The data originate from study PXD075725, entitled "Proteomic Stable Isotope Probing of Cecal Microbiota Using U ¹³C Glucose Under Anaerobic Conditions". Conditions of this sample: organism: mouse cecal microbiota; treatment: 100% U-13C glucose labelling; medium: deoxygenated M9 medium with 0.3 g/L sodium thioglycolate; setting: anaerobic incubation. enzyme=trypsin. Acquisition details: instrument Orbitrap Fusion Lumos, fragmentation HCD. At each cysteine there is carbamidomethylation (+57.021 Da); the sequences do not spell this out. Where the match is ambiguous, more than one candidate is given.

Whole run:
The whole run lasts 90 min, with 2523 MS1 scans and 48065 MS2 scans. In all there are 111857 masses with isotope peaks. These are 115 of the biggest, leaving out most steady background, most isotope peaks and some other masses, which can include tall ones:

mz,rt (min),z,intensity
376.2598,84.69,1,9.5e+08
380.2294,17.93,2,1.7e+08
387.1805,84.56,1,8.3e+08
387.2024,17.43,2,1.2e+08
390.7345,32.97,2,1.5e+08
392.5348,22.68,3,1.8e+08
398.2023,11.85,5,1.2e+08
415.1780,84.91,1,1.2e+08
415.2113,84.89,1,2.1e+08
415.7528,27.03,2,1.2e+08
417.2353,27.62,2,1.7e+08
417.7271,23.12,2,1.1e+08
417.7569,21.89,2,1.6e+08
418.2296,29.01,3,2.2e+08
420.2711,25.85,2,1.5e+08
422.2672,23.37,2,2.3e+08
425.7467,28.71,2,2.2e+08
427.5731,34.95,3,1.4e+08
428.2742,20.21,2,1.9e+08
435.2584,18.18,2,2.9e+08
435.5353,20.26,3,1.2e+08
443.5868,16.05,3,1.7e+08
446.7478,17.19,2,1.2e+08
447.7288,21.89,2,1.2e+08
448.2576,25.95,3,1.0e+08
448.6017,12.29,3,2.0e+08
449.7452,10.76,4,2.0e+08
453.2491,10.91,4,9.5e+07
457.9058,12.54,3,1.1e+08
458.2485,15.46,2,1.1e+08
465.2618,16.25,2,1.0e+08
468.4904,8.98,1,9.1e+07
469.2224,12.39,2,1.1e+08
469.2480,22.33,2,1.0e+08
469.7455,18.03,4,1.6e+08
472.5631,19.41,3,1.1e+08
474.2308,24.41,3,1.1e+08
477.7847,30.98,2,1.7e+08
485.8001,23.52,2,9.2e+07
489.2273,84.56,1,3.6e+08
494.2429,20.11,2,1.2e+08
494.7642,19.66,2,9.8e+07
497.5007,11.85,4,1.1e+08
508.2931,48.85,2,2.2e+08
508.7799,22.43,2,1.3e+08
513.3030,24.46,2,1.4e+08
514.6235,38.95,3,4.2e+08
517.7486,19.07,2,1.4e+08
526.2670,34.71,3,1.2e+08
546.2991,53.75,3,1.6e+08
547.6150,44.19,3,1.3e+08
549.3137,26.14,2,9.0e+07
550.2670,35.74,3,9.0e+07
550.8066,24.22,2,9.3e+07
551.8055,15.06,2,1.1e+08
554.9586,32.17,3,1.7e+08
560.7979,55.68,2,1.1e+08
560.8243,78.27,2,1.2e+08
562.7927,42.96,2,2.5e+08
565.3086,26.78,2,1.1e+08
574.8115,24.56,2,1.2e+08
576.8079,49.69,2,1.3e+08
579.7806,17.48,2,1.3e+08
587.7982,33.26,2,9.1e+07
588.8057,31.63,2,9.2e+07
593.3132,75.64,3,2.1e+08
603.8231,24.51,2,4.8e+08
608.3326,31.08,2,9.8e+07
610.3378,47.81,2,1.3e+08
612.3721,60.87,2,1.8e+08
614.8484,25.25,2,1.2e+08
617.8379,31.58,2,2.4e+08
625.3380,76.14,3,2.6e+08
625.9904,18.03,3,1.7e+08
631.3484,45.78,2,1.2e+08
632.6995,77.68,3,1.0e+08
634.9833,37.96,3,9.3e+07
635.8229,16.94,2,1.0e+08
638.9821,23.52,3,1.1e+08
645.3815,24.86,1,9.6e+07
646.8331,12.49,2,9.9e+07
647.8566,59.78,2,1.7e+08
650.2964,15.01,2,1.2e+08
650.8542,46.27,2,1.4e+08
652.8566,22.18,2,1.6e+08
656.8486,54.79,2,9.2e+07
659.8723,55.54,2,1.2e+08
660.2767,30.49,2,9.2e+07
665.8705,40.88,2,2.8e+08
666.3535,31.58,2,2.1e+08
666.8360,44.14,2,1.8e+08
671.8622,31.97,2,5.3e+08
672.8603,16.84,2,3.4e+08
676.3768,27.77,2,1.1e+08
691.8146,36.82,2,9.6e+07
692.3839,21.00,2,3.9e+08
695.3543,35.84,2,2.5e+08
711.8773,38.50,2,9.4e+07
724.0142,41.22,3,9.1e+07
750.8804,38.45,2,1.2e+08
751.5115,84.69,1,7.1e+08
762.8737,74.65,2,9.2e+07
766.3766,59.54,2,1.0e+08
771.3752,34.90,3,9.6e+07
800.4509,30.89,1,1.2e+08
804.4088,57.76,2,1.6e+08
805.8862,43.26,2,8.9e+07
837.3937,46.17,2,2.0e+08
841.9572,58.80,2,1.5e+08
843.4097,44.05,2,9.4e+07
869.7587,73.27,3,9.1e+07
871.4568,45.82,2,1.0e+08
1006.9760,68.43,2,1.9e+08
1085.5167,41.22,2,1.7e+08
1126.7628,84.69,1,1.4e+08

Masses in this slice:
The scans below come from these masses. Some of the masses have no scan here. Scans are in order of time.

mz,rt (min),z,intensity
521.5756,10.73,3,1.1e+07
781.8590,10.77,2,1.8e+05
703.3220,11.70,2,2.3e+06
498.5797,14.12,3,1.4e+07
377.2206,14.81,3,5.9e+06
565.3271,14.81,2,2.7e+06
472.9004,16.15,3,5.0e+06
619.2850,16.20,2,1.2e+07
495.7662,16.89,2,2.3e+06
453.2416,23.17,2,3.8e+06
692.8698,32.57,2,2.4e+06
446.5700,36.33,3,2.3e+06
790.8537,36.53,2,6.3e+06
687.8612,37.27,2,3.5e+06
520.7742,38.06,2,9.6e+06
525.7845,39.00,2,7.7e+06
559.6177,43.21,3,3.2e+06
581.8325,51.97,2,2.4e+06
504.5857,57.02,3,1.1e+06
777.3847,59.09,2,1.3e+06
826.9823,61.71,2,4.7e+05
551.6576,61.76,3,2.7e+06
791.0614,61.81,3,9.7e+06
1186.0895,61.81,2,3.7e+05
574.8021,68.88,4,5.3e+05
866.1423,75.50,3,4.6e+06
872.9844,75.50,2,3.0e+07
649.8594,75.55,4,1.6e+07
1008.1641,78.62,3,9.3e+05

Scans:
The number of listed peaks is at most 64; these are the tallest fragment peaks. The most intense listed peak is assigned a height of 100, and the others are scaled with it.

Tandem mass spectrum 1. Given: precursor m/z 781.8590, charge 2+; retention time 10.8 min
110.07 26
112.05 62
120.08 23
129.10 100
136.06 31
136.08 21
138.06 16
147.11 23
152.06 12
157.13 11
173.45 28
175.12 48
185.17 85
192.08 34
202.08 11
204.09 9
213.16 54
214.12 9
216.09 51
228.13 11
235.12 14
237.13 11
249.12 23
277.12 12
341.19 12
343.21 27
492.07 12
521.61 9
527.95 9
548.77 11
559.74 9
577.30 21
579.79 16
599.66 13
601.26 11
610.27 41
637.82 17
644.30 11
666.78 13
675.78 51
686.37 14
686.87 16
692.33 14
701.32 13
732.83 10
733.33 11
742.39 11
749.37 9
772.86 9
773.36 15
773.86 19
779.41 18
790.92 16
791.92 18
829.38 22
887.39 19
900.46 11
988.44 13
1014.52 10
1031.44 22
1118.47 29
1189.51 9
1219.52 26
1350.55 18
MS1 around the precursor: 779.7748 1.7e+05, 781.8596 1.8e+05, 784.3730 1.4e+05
Assigned peaks:
y1 +R: 175.12
y5: 577.30
y6 +D: 692.33
y7 +H: 829.38
y9 +SD: 1031.44
y10 +S: 1118.47
y10^2: 559.74
y11 +T: 1219.52
y11^2: 610.27
y12 +M: 1350.55
y12^2: 675.78
b2 +VI: 213.16
y11-18^2: 601.26
y12-18^2: 666.78
a2: 185.17
p-18^2: 772.86
imm(H): 110.07
p-18^2 iso1: 773.36
p-18^2 iso2: 773.86
Interpretation: VIMTSSDHDTATER
Conf.: confident, 99%
Alternative assignments: nothing close

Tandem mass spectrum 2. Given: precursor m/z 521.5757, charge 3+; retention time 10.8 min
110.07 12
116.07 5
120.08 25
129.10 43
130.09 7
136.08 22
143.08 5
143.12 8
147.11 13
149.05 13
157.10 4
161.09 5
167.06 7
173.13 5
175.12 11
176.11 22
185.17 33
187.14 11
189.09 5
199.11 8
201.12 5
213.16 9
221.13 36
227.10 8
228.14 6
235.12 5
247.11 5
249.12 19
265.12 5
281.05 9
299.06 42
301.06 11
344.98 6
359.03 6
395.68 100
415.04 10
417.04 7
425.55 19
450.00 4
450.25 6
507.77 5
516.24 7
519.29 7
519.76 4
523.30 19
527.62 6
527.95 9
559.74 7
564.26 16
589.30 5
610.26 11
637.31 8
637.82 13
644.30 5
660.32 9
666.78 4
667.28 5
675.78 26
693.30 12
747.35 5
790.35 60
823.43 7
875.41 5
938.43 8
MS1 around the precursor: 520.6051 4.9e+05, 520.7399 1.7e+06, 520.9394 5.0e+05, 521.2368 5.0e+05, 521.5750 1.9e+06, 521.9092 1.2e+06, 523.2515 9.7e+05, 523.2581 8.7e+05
The same neutral mass as scan 1, in a different charge state and at about the same time. The peaks in common include scan 1's b2, y1, y10^2, y11^2 and y12^2.
Assigned peaks:
y1 +R: 175.12
y10^2: 559.74
y11^2 +T: 610.26
y12^2 +M: 675.78
b2 +VI: 213.16
y12-18^2: 666.78
a2: 185.17
imm(H): 110.07
y12-18^2 iso1: 667.28
Interpretation: VIMTSSDHDTATER
Conf.: fairly confident, 90%
Alternative assignments: nothing close

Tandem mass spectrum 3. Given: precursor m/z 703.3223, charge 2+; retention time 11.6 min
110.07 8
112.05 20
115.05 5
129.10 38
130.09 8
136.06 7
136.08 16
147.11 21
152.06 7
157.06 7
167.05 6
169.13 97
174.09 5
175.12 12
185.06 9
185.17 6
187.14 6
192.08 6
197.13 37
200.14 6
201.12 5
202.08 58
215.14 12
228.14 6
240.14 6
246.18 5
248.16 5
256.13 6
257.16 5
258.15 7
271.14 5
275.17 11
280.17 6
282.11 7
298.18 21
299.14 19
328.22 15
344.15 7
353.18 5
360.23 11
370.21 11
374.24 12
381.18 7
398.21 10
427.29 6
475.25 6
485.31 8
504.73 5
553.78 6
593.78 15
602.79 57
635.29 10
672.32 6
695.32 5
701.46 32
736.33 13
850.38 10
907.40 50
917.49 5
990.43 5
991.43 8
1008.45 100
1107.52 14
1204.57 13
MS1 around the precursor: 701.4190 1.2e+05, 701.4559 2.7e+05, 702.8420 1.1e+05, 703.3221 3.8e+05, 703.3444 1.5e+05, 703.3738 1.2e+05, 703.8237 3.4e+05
Assigned peaks:
y1 +K: 147.11
y2 +V: 246.18
y3 +N: 360.23
y4 +D: 475.25
y5 +C: 635.29
y6 +T: 736.33
y7 +N: 850.38
y8 +G: 907.40
y9 +T: 1008.45
y9^2: 504.73
y10 +V: 1107.52
y11 +P: 1204.57
y11^2: 602.79
b2 +SN: 202.08
b3 +P: 299.14
b4 +V: 398.21
y1-18: 129.10
y1-17: 130.09
y9-18: 990.43
y9-17: 991.43
y11-18^2: 593.78
b2-17: 185.06
b3-17: 282.11
b4-17: 381.18
a2: 174.09
a3: 271.14
a4: 370.21
internal PV-28: 169.13
internal PV: 197.13
internal VT: 201.12
internal VTG-18: 240.14
internal VTG: 258.15
internal PVT-18: 280.17
internal PVT: 298.18
Interpretation: SNPVTGNTCDNVK
Conf.: confident, 99%
Alternative assignments: nothing close

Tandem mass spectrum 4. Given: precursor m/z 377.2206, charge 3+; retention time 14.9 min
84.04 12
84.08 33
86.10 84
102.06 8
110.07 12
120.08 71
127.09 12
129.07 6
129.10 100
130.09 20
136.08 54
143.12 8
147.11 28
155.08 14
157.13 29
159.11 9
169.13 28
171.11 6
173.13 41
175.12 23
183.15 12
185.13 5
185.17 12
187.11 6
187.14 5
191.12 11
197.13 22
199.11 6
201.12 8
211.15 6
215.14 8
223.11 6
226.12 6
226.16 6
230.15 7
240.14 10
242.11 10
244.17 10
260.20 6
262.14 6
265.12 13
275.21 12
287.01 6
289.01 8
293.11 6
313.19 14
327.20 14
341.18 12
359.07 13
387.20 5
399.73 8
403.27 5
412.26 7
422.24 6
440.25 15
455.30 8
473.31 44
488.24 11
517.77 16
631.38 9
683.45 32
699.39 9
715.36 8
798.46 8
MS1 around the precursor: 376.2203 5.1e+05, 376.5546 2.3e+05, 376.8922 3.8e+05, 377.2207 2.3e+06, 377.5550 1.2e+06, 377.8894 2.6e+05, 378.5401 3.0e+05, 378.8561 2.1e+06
Assigned peaks:
y1 +K: 147.11
y7: 699.39
y8 +V: 798.46
y8^2: 399.73
y1-18: 129.10
y1-17: 130.09
y2-17: 187.11
a2: 191.12
imm(K-17): 84.08
imm(L/I): 86.10
imm(F): 120.08
Interpretation: FAIVGRPNAGK
Conf.: fairly confident, 90%
Alternative assignments: nothing close

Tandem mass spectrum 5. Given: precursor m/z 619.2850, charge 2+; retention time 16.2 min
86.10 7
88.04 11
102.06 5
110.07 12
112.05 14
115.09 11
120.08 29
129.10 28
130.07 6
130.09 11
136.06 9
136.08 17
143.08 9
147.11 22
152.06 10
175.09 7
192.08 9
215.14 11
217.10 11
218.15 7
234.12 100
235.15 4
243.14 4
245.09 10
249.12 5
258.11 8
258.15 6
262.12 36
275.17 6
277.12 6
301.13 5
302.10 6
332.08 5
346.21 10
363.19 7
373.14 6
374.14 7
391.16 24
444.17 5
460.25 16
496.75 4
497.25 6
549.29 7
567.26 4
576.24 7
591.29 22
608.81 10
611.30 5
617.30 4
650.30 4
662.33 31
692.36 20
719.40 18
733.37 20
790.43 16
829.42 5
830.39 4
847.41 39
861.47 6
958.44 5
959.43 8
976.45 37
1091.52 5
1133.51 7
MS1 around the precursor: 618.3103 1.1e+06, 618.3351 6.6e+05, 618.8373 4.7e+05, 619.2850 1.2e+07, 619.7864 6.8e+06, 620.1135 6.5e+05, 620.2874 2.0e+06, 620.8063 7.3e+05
Assigned peaks:
y1 +K: 147.11
y2 +Q: 275.17
y3 +A: 346.21
y4 +N: 460.25
y5 +M: 591.29
y6 +A: 662.33
y7 +A: 733.37
y8 +N: 847.41
y9 +E: 976.45
b2 +NF: 262.12
b3 +E: 391.16
b5 +NA: 576.24
y1-18: 129.10
y1-17: 130.09
y2-17: 258.15
y8-17: 830.39
y9-18: 958.44
y9-17: 959.43
b2-17: 245.09
b3-17: 374.14
a2: 234.12
internal AA-28: 115.09
internal AA: 143.08
internal FE-28: 249.12
internal FE: 277.12
imm(E): 102.06
imm(F): 120.08
Interpretation: NFENAAMNAQK
Conf.: confident, 99%
Alternative assignments: nothing close

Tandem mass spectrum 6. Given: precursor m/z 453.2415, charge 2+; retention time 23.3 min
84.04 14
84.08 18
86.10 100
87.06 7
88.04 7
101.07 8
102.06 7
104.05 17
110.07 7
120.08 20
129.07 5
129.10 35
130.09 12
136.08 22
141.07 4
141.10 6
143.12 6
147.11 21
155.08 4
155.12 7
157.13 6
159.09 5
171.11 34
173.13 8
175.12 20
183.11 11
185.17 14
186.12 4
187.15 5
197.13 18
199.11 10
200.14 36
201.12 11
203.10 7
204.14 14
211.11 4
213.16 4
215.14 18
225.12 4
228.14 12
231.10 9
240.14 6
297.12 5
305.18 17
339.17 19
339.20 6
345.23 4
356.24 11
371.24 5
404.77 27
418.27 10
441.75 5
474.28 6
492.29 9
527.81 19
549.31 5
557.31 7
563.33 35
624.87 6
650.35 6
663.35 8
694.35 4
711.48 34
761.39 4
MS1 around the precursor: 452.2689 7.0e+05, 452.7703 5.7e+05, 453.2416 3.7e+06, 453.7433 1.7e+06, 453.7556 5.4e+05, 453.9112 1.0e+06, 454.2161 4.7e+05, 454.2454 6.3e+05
Assigned peaks:
y1 +K: 147.11
y2 +G: 204.14
y3 +T: 305.18
y4 +L: 418.27
y5 +M: 549.31
y6 +N: 663.35
y1-18: 129.10
y1-17: 130.09
y2-18: 186.12
y4-17^2: 201.12
b2-18: 225.12
b3-18: 339.17
a1: 102.06
a2: 215.14
imm(E-18): 84.04
imm(K-17): 84.08
imm(L/I): 86.10
imm(N): 87.06
imm(M): 104.05
Interpretation: ELNMLTGK
Conf.: confident, 98%
Alternative assignments: nothing close

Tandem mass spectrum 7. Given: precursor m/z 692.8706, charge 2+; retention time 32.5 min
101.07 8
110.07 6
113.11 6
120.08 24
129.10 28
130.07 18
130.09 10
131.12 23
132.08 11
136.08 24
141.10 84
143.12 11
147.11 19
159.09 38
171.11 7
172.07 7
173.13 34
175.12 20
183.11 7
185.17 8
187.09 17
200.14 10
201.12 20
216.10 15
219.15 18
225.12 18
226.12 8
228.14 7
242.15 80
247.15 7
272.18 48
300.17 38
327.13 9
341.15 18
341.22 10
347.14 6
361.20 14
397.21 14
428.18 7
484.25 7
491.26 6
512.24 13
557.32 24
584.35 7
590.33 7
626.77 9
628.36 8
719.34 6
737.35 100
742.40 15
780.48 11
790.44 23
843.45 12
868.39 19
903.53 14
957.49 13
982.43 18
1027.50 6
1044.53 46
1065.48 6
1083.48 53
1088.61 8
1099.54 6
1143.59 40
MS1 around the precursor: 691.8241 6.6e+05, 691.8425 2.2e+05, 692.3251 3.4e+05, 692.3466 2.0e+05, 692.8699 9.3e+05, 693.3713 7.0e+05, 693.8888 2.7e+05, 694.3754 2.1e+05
Assigned peaks:
y1 +R: 175.12
y2 +W: 361.20
y4 +PV: 557.32
y5 +A: 628.36
y6 +N: 742.40
y7 +T: 843.45
y8 +N: 957.49
y9 +S: 1044.53
y10 +V: 1143.59
b2 +LQ: 242.15
b3 +V: 341.22
y9-17: 1027.50
b2-17: 225.12
imm(Q): 101.07
imm(W): 159.09
Interpretation: LQVSNTNAPVWR
Conf.: confident, 99%
Alternative assignments: nothing close
Likely interfering peptide: IWTNMPQDSYK/2 at m/z 691.82, with y1 147.11, b2 300.17, y3 397.21, y4 512.24, y6 737.35, y7 868.39, y8 982.43, y9 1083.48

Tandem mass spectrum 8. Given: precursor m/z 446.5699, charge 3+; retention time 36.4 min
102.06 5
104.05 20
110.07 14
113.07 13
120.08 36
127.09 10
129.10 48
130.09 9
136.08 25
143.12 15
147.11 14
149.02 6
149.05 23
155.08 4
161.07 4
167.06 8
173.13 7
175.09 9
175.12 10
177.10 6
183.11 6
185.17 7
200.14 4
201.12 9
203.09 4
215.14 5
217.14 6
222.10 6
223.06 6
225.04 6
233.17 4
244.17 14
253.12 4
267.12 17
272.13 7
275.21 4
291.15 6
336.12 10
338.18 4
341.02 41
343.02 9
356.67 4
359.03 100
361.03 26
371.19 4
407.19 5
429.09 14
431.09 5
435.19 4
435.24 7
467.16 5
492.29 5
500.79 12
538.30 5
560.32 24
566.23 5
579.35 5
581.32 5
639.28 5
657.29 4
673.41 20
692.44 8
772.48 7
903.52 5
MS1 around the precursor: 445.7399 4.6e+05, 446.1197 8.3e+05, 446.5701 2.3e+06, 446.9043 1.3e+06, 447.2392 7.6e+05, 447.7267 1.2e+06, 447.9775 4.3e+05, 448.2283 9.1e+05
Assigned peaks:
y1 +K: 147.11
y2 +P: 244.17
y5 +GMK: 560.32
y6 +L: 673.41
y7 +V: 772.48
b4: 467.16
b5 +V: 566.23
y1-18: 129.10
y1-17: 130.09
a2: 267.12
internal GDV: 272.13
internal YGD: 336.12
internal GDVV: 371.19
internal YGDV: 435.19
imm(M): 104.05
imm(Y): 136.08
Interpretation: MYGDVVLGMKPK
Conf.: confident, 99%
Alternative assignments: nothing close

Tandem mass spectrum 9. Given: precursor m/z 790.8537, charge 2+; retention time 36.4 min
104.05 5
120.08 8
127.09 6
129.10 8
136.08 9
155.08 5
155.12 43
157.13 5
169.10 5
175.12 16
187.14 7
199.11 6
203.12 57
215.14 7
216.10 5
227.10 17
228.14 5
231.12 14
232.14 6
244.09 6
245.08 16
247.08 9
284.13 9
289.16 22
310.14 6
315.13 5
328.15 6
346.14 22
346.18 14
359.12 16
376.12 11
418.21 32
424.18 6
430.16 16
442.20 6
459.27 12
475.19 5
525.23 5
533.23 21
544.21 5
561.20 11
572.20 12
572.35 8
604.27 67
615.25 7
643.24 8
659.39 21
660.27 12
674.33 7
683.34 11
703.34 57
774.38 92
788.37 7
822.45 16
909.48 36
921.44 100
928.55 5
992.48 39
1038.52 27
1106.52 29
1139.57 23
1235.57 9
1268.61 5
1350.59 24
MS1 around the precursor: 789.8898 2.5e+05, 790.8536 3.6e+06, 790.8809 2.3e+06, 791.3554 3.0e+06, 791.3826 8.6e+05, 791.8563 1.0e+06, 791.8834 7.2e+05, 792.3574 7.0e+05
Assigned peaks:
y1 +R: 175.12
y2 +N: 289.16
y3 +E: 418.21
y4 +D: 533.23
y5 +A: 604.27
y6 +V: 703.34
y7 +A: 774.38
y8 +F: 921.44
y9 +A: 992.48
y10 +N: 1106.52
y11 +E: 1235.57
y12 +D: 1350.59
b2 +VM: 231.12
b3 +D: 346.14
b4 +E: 475.19
b6 +NA: 660.27
b5-17: 572.20
b6-17: 643.24
a2: 203.12
internal EN: 244.09
internal DE: 245.08
internal MD: 247.08
internal ENA: 315.13
internal DEN: 359.12
internal MDE: 376.12
internal DENA: 430.16
imm(M): 104.05
imm(F): 120.08
Interpretation: VMDENAFAVADENR
Conf.: confident, 99%
Alternative assignments: nothing close
Likely interfering peptide: TGGPETESYSLLNGR/2 at m/z 790.88, with b3 216.10, y2 232.14, y3 346.18, b5 442.20, y4 459.27, y5 572.35, y6 659.39, y7 822.45, y8 909.48, y9 1038.52, y10 1139.57, y11 1268.61

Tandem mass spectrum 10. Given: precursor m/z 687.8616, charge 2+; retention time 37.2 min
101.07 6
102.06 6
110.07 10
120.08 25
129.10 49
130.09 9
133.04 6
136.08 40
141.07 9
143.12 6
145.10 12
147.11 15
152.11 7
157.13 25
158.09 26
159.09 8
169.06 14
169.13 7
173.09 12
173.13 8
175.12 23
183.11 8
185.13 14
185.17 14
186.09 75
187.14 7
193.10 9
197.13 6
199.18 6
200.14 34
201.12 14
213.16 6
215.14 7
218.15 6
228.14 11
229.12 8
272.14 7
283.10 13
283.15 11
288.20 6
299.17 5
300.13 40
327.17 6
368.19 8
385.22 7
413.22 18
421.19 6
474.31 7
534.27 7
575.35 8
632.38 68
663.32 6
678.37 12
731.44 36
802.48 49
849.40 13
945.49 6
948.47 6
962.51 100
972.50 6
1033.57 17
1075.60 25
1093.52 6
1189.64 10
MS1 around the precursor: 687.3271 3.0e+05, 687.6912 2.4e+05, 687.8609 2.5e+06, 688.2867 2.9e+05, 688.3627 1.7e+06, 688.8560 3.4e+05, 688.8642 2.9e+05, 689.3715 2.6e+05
Assigned peaks:
y1 +R: 175.12
y2 +L: 288.20
y4 +SV: 474.31
y5 +T: 575.35
y6 +G: 632.38
y7 +V: 731.44
y8 +A: 802.48
y9 +C: 962.51
y10 +I: 1075.60
y11 +N: 1189.64
b2 +NA: 186.09
b3 +N: 300.13
b4 +I: 413.22
y9-17: 945.49
b2-17: 169.06
b3-17: 283.10
a2: 158.09
a3: 272.14
a4: 385.22
internal VL-28: 185.17
internal NI-28: 200.14
internal VL: 213.16
internal NI: 228.14
internal ANI: 299.17
imm(C(cam)): 133.04
Interpretation: NANICAVGTSVLR
Conf.: confident, 99%
Alternative assignments: nothing close

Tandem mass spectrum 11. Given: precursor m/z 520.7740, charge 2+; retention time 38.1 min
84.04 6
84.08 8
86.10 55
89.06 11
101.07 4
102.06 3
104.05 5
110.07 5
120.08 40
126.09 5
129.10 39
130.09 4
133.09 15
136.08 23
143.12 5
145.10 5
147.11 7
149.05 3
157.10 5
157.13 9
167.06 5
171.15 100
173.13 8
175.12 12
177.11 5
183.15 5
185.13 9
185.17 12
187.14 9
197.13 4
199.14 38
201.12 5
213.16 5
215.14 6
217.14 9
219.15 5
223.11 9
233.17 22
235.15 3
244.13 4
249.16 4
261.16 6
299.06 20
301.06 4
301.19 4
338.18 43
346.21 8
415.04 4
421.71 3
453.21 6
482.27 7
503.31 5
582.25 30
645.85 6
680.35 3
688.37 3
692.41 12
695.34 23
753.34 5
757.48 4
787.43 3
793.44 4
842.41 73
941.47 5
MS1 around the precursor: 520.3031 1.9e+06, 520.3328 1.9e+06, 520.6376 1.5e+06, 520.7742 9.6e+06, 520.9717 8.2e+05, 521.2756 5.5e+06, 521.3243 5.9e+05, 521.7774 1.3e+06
Assigned peaks:
y1 +R: 175.12
y2 +Y: 338.18
y3 +D: 453.21
y4 +E: 582.25
y5 +I: 695.34
y6 +F: 842.41
y6^2: 421.71
y7 +V: 941.47
b2 +VV: 199.14
b3 +F: 346.21
a2: 171.15
internal FI-28: 233.17
internal FI: 261.16
imm(E-18): 84.04
imm(L/I): 86.10
imm(E): 102.06
imm(F): 120.08
imm(Y): 136.08
Interpretation: VVFIEDYR
Conf.: confident, 99%
Alternative assignments: nothing close

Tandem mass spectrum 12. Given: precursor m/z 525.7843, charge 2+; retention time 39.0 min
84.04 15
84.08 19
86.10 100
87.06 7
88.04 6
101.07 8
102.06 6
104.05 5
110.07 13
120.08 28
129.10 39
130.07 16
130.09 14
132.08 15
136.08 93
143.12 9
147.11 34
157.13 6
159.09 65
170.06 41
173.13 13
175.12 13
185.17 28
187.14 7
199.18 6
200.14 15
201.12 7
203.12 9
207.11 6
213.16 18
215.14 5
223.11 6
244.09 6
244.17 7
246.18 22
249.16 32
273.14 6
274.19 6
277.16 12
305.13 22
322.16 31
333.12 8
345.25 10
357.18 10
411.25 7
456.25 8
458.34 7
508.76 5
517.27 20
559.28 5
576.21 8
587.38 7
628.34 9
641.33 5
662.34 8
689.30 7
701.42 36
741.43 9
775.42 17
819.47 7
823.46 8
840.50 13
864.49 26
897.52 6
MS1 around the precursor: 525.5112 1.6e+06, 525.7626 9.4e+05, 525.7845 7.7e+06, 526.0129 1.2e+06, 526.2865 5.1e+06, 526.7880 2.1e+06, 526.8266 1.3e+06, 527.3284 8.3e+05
Assigned peaks:
y1 +K: 147.11
y2 +V: 246.18
y3 +V: 345.25
y4 +L: 458.34
y5 +E: 587.38
y6 +N: 701.42
y7 +Y: 864.49
y1-18: 129.10
y1-17: 130.09
b4-17: 576.21
b5-17: 689.30
a2: 322.16
p-17^2: 517.27
internal LV-28: 185.17
internal LV: 213.16
internal NE: 244.09
internal NEL: 357.18
internal NELV: 456.25
imm(E-18): 84.04
imm(K-17): 84.08
imm(L/I): 86.10
imm(N): 87.06
imm(E): 102.06
imm(Y): 136.08
imm(W): 159.09
Interpretation: WYNELVVK
Conf.: confident, 99%
Alternative assignments: nothing close

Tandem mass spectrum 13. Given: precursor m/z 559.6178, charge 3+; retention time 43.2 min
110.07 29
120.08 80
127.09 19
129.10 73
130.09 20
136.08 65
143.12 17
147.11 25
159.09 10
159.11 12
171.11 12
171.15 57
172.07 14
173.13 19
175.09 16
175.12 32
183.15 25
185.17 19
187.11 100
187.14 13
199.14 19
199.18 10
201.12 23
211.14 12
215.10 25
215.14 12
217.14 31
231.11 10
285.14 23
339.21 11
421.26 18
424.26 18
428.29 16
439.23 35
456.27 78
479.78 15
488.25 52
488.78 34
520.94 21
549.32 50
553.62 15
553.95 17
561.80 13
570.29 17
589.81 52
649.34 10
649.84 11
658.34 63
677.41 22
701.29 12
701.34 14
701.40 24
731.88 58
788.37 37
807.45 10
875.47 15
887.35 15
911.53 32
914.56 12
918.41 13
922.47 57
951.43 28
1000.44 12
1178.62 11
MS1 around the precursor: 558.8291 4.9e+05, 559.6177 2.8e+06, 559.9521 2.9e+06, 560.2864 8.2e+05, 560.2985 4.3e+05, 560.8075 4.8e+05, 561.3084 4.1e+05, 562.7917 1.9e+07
Assigned peaks:
y1 +R: 175.12
y3 +FV: 421.26
y4 +Q: 549.32
y5 +K: 677.41
y5^2: 339.21
y7^2 +GL: 424.26
y8^2 +E: 488.78
y10 +SD: 1178.62
y10^2: 589.81
y11^2 +H: 658.34
y11^3: 439.23
y12^2 +F: 731.88
y12^3: 488.25
b2 +DV: 215.10
b6: 701.29
b8 +EG: 887.35
b9 +L: 1000.44
y8-18^2: 479.78
y11-18^2: 649.34
a2: 187.11
p-18^3: 553.62
internal GL-28: 143.12
internal GL: 171.11
internal FH: 285.14
imm(H): 110.07
imm(F): 120.08
p-18^3 iso1: 553.95
y11-18^2 iso1: 649.84
Interpretation: DVFHSDEGLKQFVR
Conf.: confident, 99%
Alternative assignments: nothing close

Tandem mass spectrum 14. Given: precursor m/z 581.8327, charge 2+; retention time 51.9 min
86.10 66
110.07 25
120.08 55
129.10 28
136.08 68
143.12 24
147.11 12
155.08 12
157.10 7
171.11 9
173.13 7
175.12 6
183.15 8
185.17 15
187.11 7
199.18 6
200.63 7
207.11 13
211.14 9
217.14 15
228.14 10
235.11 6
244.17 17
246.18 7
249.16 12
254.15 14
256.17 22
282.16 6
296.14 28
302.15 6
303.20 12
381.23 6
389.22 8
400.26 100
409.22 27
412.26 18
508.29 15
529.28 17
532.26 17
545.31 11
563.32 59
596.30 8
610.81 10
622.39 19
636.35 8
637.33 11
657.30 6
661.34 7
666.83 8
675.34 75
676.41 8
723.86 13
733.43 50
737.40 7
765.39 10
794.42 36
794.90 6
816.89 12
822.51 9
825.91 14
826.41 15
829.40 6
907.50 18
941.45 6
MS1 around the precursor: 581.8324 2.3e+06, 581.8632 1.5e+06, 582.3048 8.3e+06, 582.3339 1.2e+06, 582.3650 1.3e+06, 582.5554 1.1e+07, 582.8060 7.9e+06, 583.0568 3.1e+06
Assigned peaks:
y1 +R: 175.12
y3 +FS: 409.22
y5 +NL: 636.35
y6 +T: 737.40
y7 +G: 794.42
y8 +I: 907.50
b2 +GV: 157.10
b3 +V: 256.17
a2: 129.10
imm(L/I): 86.10
imm(F): 120.08
Interpretation: GVVIGTNLFSR
Conf.: confident, 99%
Alternative assignments: nothing close

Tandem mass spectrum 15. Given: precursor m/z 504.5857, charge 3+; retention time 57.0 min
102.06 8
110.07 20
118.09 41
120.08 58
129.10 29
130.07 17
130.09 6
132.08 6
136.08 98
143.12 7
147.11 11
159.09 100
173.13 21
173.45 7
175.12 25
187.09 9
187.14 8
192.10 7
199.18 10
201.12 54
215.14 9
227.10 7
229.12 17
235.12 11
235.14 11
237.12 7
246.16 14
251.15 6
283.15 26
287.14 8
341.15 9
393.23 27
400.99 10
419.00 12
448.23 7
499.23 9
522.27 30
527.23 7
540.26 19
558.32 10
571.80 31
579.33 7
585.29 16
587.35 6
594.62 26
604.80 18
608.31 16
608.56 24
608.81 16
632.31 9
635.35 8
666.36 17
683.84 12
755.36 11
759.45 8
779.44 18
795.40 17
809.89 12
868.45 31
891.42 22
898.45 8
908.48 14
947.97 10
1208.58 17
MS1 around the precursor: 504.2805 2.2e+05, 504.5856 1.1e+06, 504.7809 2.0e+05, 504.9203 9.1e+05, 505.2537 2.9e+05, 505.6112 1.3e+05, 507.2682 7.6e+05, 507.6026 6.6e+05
Assigned peaks:
y1 +V: 118.09
b6: 755.36
b7 +L: 868.45
b11: 1208.58
b11^2: 604.80
a2: 283.15
internal PEGG: 341.15
internal PEGGW: 527.23
imm(E): 102.06
imm(H): 110.07
imm(F): 120.08
imm(Y): 136.08
imm(W): 159.09
Interpretation: YFGLHHLPEGGWV
Conf.: tentative, 60%
Alternative assignments: nothing close

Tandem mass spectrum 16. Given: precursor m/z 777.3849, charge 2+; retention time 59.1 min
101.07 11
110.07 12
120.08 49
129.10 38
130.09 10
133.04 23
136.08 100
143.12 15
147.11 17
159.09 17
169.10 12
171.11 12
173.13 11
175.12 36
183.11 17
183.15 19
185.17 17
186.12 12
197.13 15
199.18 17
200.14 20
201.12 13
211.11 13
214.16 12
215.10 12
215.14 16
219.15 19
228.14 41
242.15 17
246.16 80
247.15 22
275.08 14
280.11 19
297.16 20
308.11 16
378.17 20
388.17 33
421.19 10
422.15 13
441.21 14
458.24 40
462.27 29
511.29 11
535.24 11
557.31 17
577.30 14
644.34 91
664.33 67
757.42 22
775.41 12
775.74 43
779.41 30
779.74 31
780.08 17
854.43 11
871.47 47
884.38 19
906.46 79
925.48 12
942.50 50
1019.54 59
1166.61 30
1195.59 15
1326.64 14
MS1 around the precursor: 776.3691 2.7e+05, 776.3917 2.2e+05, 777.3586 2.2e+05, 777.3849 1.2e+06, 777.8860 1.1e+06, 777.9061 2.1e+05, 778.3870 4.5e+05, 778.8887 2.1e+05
Assigned peaks:
y1 +R: 175.12
y4 +SSL: 462.27
y5 +D: 577.30
y6 +S: 664.33
y8 +EI: 906.46
y9 +L: 1019.54
y10 +F: 1166.61
y11 +C: 1326.64
b2 +LN: 228.14
b3 +C: 388.17
b4 +F: 535.24
b2-17: 211.11
a2: 200.14
internal CFL: 421.19
internal NCF: 422.15
imm(F): 120.08
imm(C(cam)): 133.04
Interpretation: LNCFLEISDSSLR
Conf.: confident, 99%
Alternative assignments: nothing close

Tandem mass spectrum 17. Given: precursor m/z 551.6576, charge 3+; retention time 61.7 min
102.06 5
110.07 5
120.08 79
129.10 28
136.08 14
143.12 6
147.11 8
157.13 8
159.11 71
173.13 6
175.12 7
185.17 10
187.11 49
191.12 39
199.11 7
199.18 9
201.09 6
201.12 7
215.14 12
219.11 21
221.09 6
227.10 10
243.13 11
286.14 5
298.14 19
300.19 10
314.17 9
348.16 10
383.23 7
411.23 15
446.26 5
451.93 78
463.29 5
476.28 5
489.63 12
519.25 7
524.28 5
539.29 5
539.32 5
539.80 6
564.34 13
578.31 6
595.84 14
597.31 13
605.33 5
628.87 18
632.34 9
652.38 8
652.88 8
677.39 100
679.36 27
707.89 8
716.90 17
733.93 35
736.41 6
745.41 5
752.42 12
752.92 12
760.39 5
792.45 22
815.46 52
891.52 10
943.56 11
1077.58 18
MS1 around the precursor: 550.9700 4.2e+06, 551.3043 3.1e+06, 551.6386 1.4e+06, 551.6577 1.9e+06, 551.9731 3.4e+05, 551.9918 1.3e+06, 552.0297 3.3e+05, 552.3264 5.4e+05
Assigned peaks:
y1 +R: 175.12
y4 +TLS: 476.28
y5 +E: 605.33
y7 +PL: 815.46
y8 +K: 943.56
y10^2 +AL: 564.34
y11^2 +E: 628.87
y12^2 +P: 677.39
y12^3: 451.93
y13^2 +L: 733.93
y13^3: 489.63
b2 +SV: 187.11
b3 +L: 300.19
a2: 159.11
internal PEA: 298.14
internal EAL: 314.17
internal LPEA: 411.23
internal PEALK: 539.32
imm(E): 102.06
Interpretation: SVLPEALKPLETLSR
Conf.: confident, 99%
Alternative assignments: nothing close

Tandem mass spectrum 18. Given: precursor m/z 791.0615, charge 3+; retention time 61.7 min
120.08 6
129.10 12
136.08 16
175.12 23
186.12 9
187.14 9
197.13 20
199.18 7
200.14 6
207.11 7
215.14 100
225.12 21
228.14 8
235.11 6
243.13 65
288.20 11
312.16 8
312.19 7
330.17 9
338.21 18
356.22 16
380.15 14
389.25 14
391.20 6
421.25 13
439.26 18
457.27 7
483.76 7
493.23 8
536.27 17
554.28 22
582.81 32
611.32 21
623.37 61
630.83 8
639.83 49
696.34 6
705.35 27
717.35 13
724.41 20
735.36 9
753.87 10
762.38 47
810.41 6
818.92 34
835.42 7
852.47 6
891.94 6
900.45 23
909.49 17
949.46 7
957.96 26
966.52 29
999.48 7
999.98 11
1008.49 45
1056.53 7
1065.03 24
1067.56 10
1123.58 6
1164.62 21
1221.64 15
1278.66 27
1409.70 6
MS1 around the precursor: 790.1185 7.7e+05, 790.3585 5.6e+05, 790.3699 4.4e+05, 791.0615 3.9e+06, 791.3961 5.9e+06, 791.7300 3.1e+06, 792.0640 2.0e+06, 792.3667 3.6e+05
Assigned peaks:
y1 +R: 175.12
y2 +L: 288.20
y3 +T: 389.25
y5 +PH: 623.37
y5^2: 312.19
y6 +T: 724.41
y7 +Q: 852.47
y8 +G: 909.49
y9 +G: 966.52
y9^2: 483.76
y10 +T: 1067.56
y11 +P: 1164.62
y11^2: 582.81
y12 +G: 1221.64
y12^2: 611.32
y13 +G: 1278.66
y13^2: 639.83
y14 +M: 1409.70
y14^2: 705.35
y15^2 +N: 762.38
y16^2 +L: 818.92
y17^2 +Y: 900.45
y18^2 +D: 957.96
y19^2 +T: 1008.49
y20^2 +L: 1065.03
b2 +EL: 243.13
b3 +L: 356.22
b4 +T: 457.27
b6 +DY: 735.36
y3-18^2: 186.12
y13-18^2: 630.83
y14-18^2: 696.34
y15-17^2: 753.87
y16-17^2: 810.41
y17-17^2: 891.94
y18-17^2: 949.46
y19-18^2: 999.48
y19-17^2: 999.98
y20-17^2: 1056.53
b2-18: 225.12
b3-18: 338.21
b4-18: 439.26
b5-18: 554.28
b6-18: 717.35
a2: 215.14
internal LN-28: 200.14
internal LN: 228.14
internal LTD-18: 312.16
internal LTD: 330.17
internal TDY: 380.15
internal YLN: 391.20
internal LTDY: 493.23
imm(Y): 136.08
Interpretation: ELLTDYLNMGGPTGGQTPHTLR
Conf.: confident, 99%
Alternative assignments: nothing close

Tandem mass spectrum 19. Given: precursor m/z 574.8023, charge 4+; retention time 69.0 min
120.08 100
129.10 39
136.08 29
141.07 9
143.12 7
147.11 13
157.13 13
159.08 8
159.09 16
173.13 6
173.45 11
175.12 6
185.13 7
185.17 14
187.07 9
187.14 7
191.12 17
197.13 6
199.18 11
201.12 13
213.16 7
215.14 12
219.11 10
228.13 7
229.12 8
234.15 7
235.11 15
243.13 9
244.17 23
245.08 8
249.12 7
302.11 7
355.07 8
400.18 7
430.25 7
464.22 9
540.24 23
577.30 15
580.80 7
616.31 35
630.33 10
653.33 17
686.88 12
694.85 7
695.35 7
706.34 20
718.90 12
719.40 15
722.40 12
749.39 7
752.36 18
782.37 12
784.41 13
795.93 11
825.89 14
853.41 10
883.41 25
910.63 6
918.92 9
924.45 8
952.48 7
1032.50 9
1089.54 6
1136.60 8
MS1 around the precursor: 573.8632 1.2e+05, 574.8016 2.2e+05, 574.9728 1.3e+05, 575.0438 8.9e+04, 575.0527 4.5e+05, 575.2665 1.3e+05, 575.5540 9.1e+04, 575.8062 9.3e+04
Assigned peaks:
y1 +K: 147.11
y2 +P: 244.17
y3 +W: 430.25
y5 +GE: 616.31
y9: 1032.50
y10^2 +K: 580.80
y11^2 +V: 630.33
y12^2 +L: 686.88
y13^2 +A: 722.40
y14^2 +F: 795.93
b4: 464.22
b5 +I: 577.30
b6 +E: 706.34
b7 +F: 853.41
b8 +A: 924.45
b10 +LV: 1136.60
y1-18: 129.10
internal AL-28: 157.13
internal GE-28: 159.08
internal SI-28: 173.13
internal AL: 185.13
internal LV-28: 185.17
internal GE: 187.07
internal FA-28: 191.12
internal SI: 201.12
internal LV: 213.16
internal IE-28: 215.14
internal FA: 219.11
internal DI: 229.12
internal IE: 243.13
imm(F): 120.08
imm(Y): 136.08
imm(W): 159.09
Interpretation: KGYDIEFALVKESSIGEWPK
Conf.: confident, 99%
Alternative assignments: nothing close

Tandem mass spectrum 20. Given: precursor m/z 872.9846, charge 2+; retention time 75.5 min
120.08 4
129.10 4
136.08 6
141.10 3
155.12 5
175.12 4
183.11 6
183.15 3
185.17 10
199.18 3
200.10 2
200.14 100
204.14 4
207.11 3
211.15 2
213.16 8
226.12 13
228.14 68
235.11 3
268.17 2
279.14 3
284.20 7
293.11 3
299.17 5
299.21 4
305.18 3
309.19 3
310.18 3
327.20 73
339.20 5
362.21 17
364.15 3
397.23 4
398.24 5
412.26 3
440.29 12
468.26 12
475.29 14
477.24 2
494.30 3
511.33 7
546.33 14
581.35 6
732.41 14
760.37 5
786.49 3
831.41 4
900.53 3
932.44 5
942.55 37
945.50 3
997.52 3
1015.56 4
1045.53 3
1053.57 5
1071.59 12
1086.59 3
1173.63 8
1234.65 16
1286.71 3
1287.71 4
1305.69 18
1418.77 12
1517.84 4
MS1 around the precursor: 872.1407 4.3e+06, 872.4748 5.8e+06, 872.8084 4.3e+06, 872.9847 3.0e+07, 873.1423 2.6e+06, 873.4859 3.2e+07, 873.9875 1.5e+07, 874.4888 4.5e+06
Assigned peaks:
y2 +GK: 204.14
y3 +T: 305.18
y4 +G: 362.21
y5 +I: 475.29
y6 +A: 546.33
y7 +W: 732.41
y9 +PI: 942.55
y10 +E: 1071.59
y11 +Y: 1234.65
y12 +A: 1305.69
y13 +I: 1418.77
y14 +V: 1517.84
b2 +NI: 228.14
b3 +V: 327.20
b4 +I: 440.29
b5 +A: 511.33
y1-18: 129.10
y10-18: 1053.57
b3-18: 309.19
b3-17: 310.18
b5-17: 494.30
a2: 200.14
a3: 299.21
internal PI-28: 183.15
internal IV-28: 185.17
internal AY-28: 207.11
internal PI: 211.15
internal IV: 213.16
internal AY: 235.11
internal YE: 293.11
internal AYE: 364.15
internal PIW: 397.23
internal PIWA: 468.26
internal IAYE: 477.24
internal PIWAI: 581.35
imm(Y): 136.08
Interpretation: NIVIAYEPIWAIGTGK
Conf.: confident, 99%
Alternative assignments: nothing close
Likely interfering peptide: LGIPQITYAEEIISADNGEVVVKR/3 at m/z 872.14, with y1 175.12, b3 284.20, y7 786.49, y8 900.53, y9 1015.56, b10 1086.59, y11 1173.63, y12 1286.71

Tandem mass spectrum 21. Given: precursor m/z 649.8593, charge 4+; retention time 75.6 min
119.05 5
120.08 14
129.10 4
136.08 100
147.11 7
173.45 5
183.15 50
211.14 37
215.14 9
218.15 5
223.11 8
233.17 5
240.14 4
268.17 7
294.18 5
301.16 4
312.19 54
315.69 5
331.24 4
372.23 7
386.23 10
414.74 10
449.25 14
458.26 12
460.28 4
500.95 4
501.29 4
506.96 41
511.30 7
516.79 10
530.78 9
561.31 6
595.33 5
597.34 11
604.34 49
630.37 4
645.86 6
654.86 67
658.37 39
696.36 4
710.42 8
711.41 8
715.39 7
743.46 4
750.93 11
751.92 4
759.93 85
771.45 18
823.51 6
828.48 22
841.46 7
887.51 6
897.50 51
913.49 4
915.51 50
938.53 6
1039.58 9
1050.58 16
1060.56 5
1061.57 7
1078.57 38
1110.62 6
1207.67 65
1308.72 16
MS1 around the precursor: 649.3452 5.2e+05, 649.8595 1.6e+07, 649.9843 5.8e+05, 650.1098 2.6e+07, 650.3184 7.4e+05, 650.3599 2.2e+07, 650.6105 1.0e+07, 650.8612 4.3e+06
Assigned peaks:
y1 +K: 147.11
y2 +A: 218.15
y3 +L: 331.24
y4 +E: 460.28
y5 +H: 597.34
y6 +L: 710.42
y7 +I: 823.51
y8 +D: 938.53
y9 +T: 1039.58
y10 +A: 1110.62
y11 +P: 1207.67
y11^2: 604.34
y12 +T: 1308.72
y12^2: 654.86
y13^2 +I: 711.41
y14^2 +P: 759.93
y14^3: 506.96
y15^2 +Y: 841.46
y15^3: 561.31
y17^2 +GS: 913.49
b3 +SGR: 301.16
b5 +PL: 511.30
b6 +F: 658.37
b7 +L: 771.45
b7^2: 386.23
b8 +G: 828.48
b8^2: 414.74
b9 +S: 915.51
b9^2: 458.26
b10 +Y: 1078.57
y1-18: 129.10
y11-18^2: 595.33
y12-18^2: 645.86
y14-18^2: 750.93
b9-18: 897.50
b9-18^2: 449.25
b10-18: 1060.56
b10-18^2: 530.78
a6: 630.37
a7: 743.46
a9: 887.51
a10: 1050.58
internal PL-28: 183.15
internal PL: 211.14
internal IT: 215.14
internal PIT-18: 294.18
internal PIT: 312.19
imm(F): 120.08
imm(Y): 136.08
Interpretation: SGRPLFLGSYPITPATDILHELAK
Conf.: confident, 99%
Alternative assignments: nothing close

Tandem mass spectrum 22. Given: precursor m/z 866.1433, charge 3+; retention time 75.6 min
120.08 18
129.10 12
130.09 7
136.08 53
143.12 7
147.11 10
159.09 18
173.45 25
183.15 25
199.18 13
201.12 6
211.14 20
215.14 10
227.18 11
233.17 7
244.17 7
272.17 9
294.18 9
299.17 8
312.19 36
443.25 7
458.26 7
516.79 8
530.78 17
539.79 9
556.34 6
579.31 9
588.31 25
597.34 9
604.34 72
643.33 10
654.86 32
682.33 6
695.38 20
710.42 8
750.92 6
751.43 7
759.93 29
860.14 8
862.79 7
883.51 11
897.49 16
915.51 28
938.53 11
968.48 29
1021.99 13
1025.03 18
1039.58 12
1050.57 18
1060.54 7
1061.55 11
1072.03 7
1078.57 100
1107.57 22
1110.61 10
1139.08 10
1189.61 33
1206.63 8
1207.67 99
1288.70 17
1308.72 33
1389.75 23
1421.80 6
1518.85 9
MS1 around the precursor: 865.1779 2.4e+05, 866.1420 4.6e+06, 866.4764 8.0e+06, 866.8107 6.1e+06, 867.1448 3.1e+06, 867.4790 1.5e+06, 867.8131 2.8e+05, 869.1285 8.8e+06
The same neutral mass as scan 21, at another charge and at about the same time. Recurring here: that scan's y8, y9, y10, y11, y11^2, y12, y12^2 and y14^2.
Assigned peaks:
y1 +K: 147.11
y5: 597.34
y5^2: 299.17
y6 +L: 710.42
y8 +DI: 938.53
y9 +T: 1039.58
y10 +A: 1110.61
y11 +P: 1207.67
y11^2: 604.34
y12 +T: 1308.72
y12^2: 654.86
y13 +I: 1421.80
y14 +P: 1518.85
y14^2: 759.93
b9: 915.51
b9^2: 458.26
b10 +Y: 1078.57
b10^2: 539.79
b11^2 +P: 588.31
b12 +I: 1288.70
b13 +T: 1389.75
b13^2: 695.38
y1-18: 129.10
y1-17: 130.09
y2-17: 201.12
y4-17: 443.25
y14-18^2: 750.92
b9-18: 897.49
b10-18^2: 530.78
b11-18^2: 579.31
a10: 1050.57
p-18^3: 860.14
internal PL-28: 183.15
internal IL-28: 199.18
internal PL: 211.14
internal IT: 215.14
internal IL: 227.18
internal PIT-18: 294.18
internal PIT: 312.19
imm(F): 120.08
imm(Y): 136.08
y14-18^2 iso1: 751.43
Interpretation: SGRPLFLGSYPITPATDILHELAK
Conf.: fairly confident, 90%
Alternative assignments: nothing close

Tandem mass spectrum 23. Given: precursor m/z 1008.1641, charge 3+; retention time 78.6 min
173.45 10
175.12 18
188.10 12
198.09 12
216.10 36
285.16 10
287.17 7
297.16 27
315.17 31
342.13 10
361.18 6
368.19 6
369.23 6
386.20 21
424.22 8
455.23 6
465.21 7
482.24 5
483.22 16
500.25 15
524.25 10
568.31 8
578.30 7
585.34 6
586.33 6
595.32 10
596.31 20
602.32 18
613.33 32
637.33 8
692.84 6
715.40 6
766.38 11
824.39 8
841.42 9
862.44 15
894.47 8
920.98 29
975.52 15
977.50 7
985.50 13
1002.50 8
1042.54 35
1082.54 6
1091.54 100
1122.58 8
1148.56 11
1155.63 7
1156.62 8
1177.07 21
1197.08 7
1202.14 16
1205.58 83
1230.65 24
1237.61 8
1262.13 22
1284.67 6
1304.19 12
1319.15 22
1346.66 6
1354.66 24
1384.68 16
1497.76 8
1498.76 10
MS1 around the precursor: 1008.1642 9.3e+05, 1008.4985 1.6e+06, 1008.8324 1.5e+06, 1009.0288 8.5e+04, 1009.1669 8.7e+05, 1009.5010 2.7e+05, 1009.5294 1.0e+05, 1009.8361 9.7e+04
Assigned peaks:
y1 +R: 175.12
y3 +AD: 361.18
y4 +Y: 524.25
y5 +L: 637.33
y6 +E: 766.38
y7 +K: 894.47
y9 +EV: 1122.58
y10 +D: 1237.61
y11 +F: 1384.68
y11^2: 692.84
y12 +I: 1497.76
y15^2 +PFV: 920.98
y16^2 +E: 985.50
y18^2 +PD: 1091.54
y19^2 +N: 1148.56
y20^2 +G: 1177.07
y21^2 +G: 1205.58
y22^2 +L: 1262.13
y23^2 +N: 1319.15
y24^2 +A: 1354.66
b2 +NT: 216.10
b3 +V: 315.17
b4 +A: 386.20
b5 +N: 500.25
b6 +L: 613.33
b9 +GGN: 841.42
y8-18: 975.52
y18-18^2: 1082.54
y21-17^2: 1197.08
b2-18: 198.09
b3-18: 297.16
b4-18: 368.19
b5-18: 482.24
b5-17: 483.22
b6-18: 595.32
b6-17: 596.31
b9-17: 824.39
a2: 188.10
a3: 287.17
a6: 585.34
p-17^3: 1002.50
internal VAN: 285.16
internal PDE: 342.13
y12 iso1: 1498.76
Interpretation: NTVANLGGNPDEPFVIFDEVKELYADR
Conf.: confident, 99%
Alternative assignments: nothing close

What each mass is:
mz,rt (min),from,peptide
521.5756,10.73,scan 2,VIMTSSDHDTATER
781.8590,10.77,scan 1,VIMTSSDHDTATER
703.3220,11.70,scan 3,SNPVTGNTCDNVK
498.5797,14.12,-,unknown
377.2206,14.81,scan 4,FAIVGRPNAGK
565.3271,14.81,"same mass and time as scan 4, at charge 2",FAIVGRPNAGK
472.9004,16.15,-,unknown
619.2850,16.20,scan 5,NFENAAMNAQK
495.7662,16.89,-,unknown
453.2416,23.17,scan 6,ELNMLTGK
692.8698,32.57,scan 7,LQVSNTNAPVWR
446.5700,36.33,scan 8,MYGDVVLGMKPK
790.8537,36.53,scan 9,VMDENAFAVADENR
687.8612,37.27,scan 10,NANICAVGTSVLR
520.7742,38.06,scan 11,VVFIEDYR
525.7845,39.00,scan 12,WYNELVVK
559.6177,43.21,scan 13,DVFHSDEGLKQFVR
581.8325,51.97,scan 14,GVVIGTNLFSR
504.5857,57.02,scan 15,YFGLHHLPEGGWV (uncertain)
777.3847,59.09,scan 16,LNCFLEISDSSLR
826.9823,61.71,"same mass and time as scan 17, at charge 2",SVLPEALKPLETLSR
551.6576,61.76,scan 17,SVLPEALKPLETLSR
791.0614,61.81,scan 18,ELLTDYLNMGGPTGGQTPHTLR
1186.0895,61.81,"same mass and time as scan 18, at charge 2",ELLTDYLNMGGPTGGQTPHTLR
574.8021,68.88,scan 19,KGYDIEFALVKESSIGEWPK
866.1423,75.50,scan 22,SGRPLFLGSYPITPATDILHELAK
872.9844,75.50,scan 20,NIVIAYEPIWAIGTGK
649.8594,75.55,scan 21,SGRPLFLGSYPITPATDILHELAK
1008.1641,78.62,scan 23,NTVANLGGNPDEPFVIFDEVKELYADR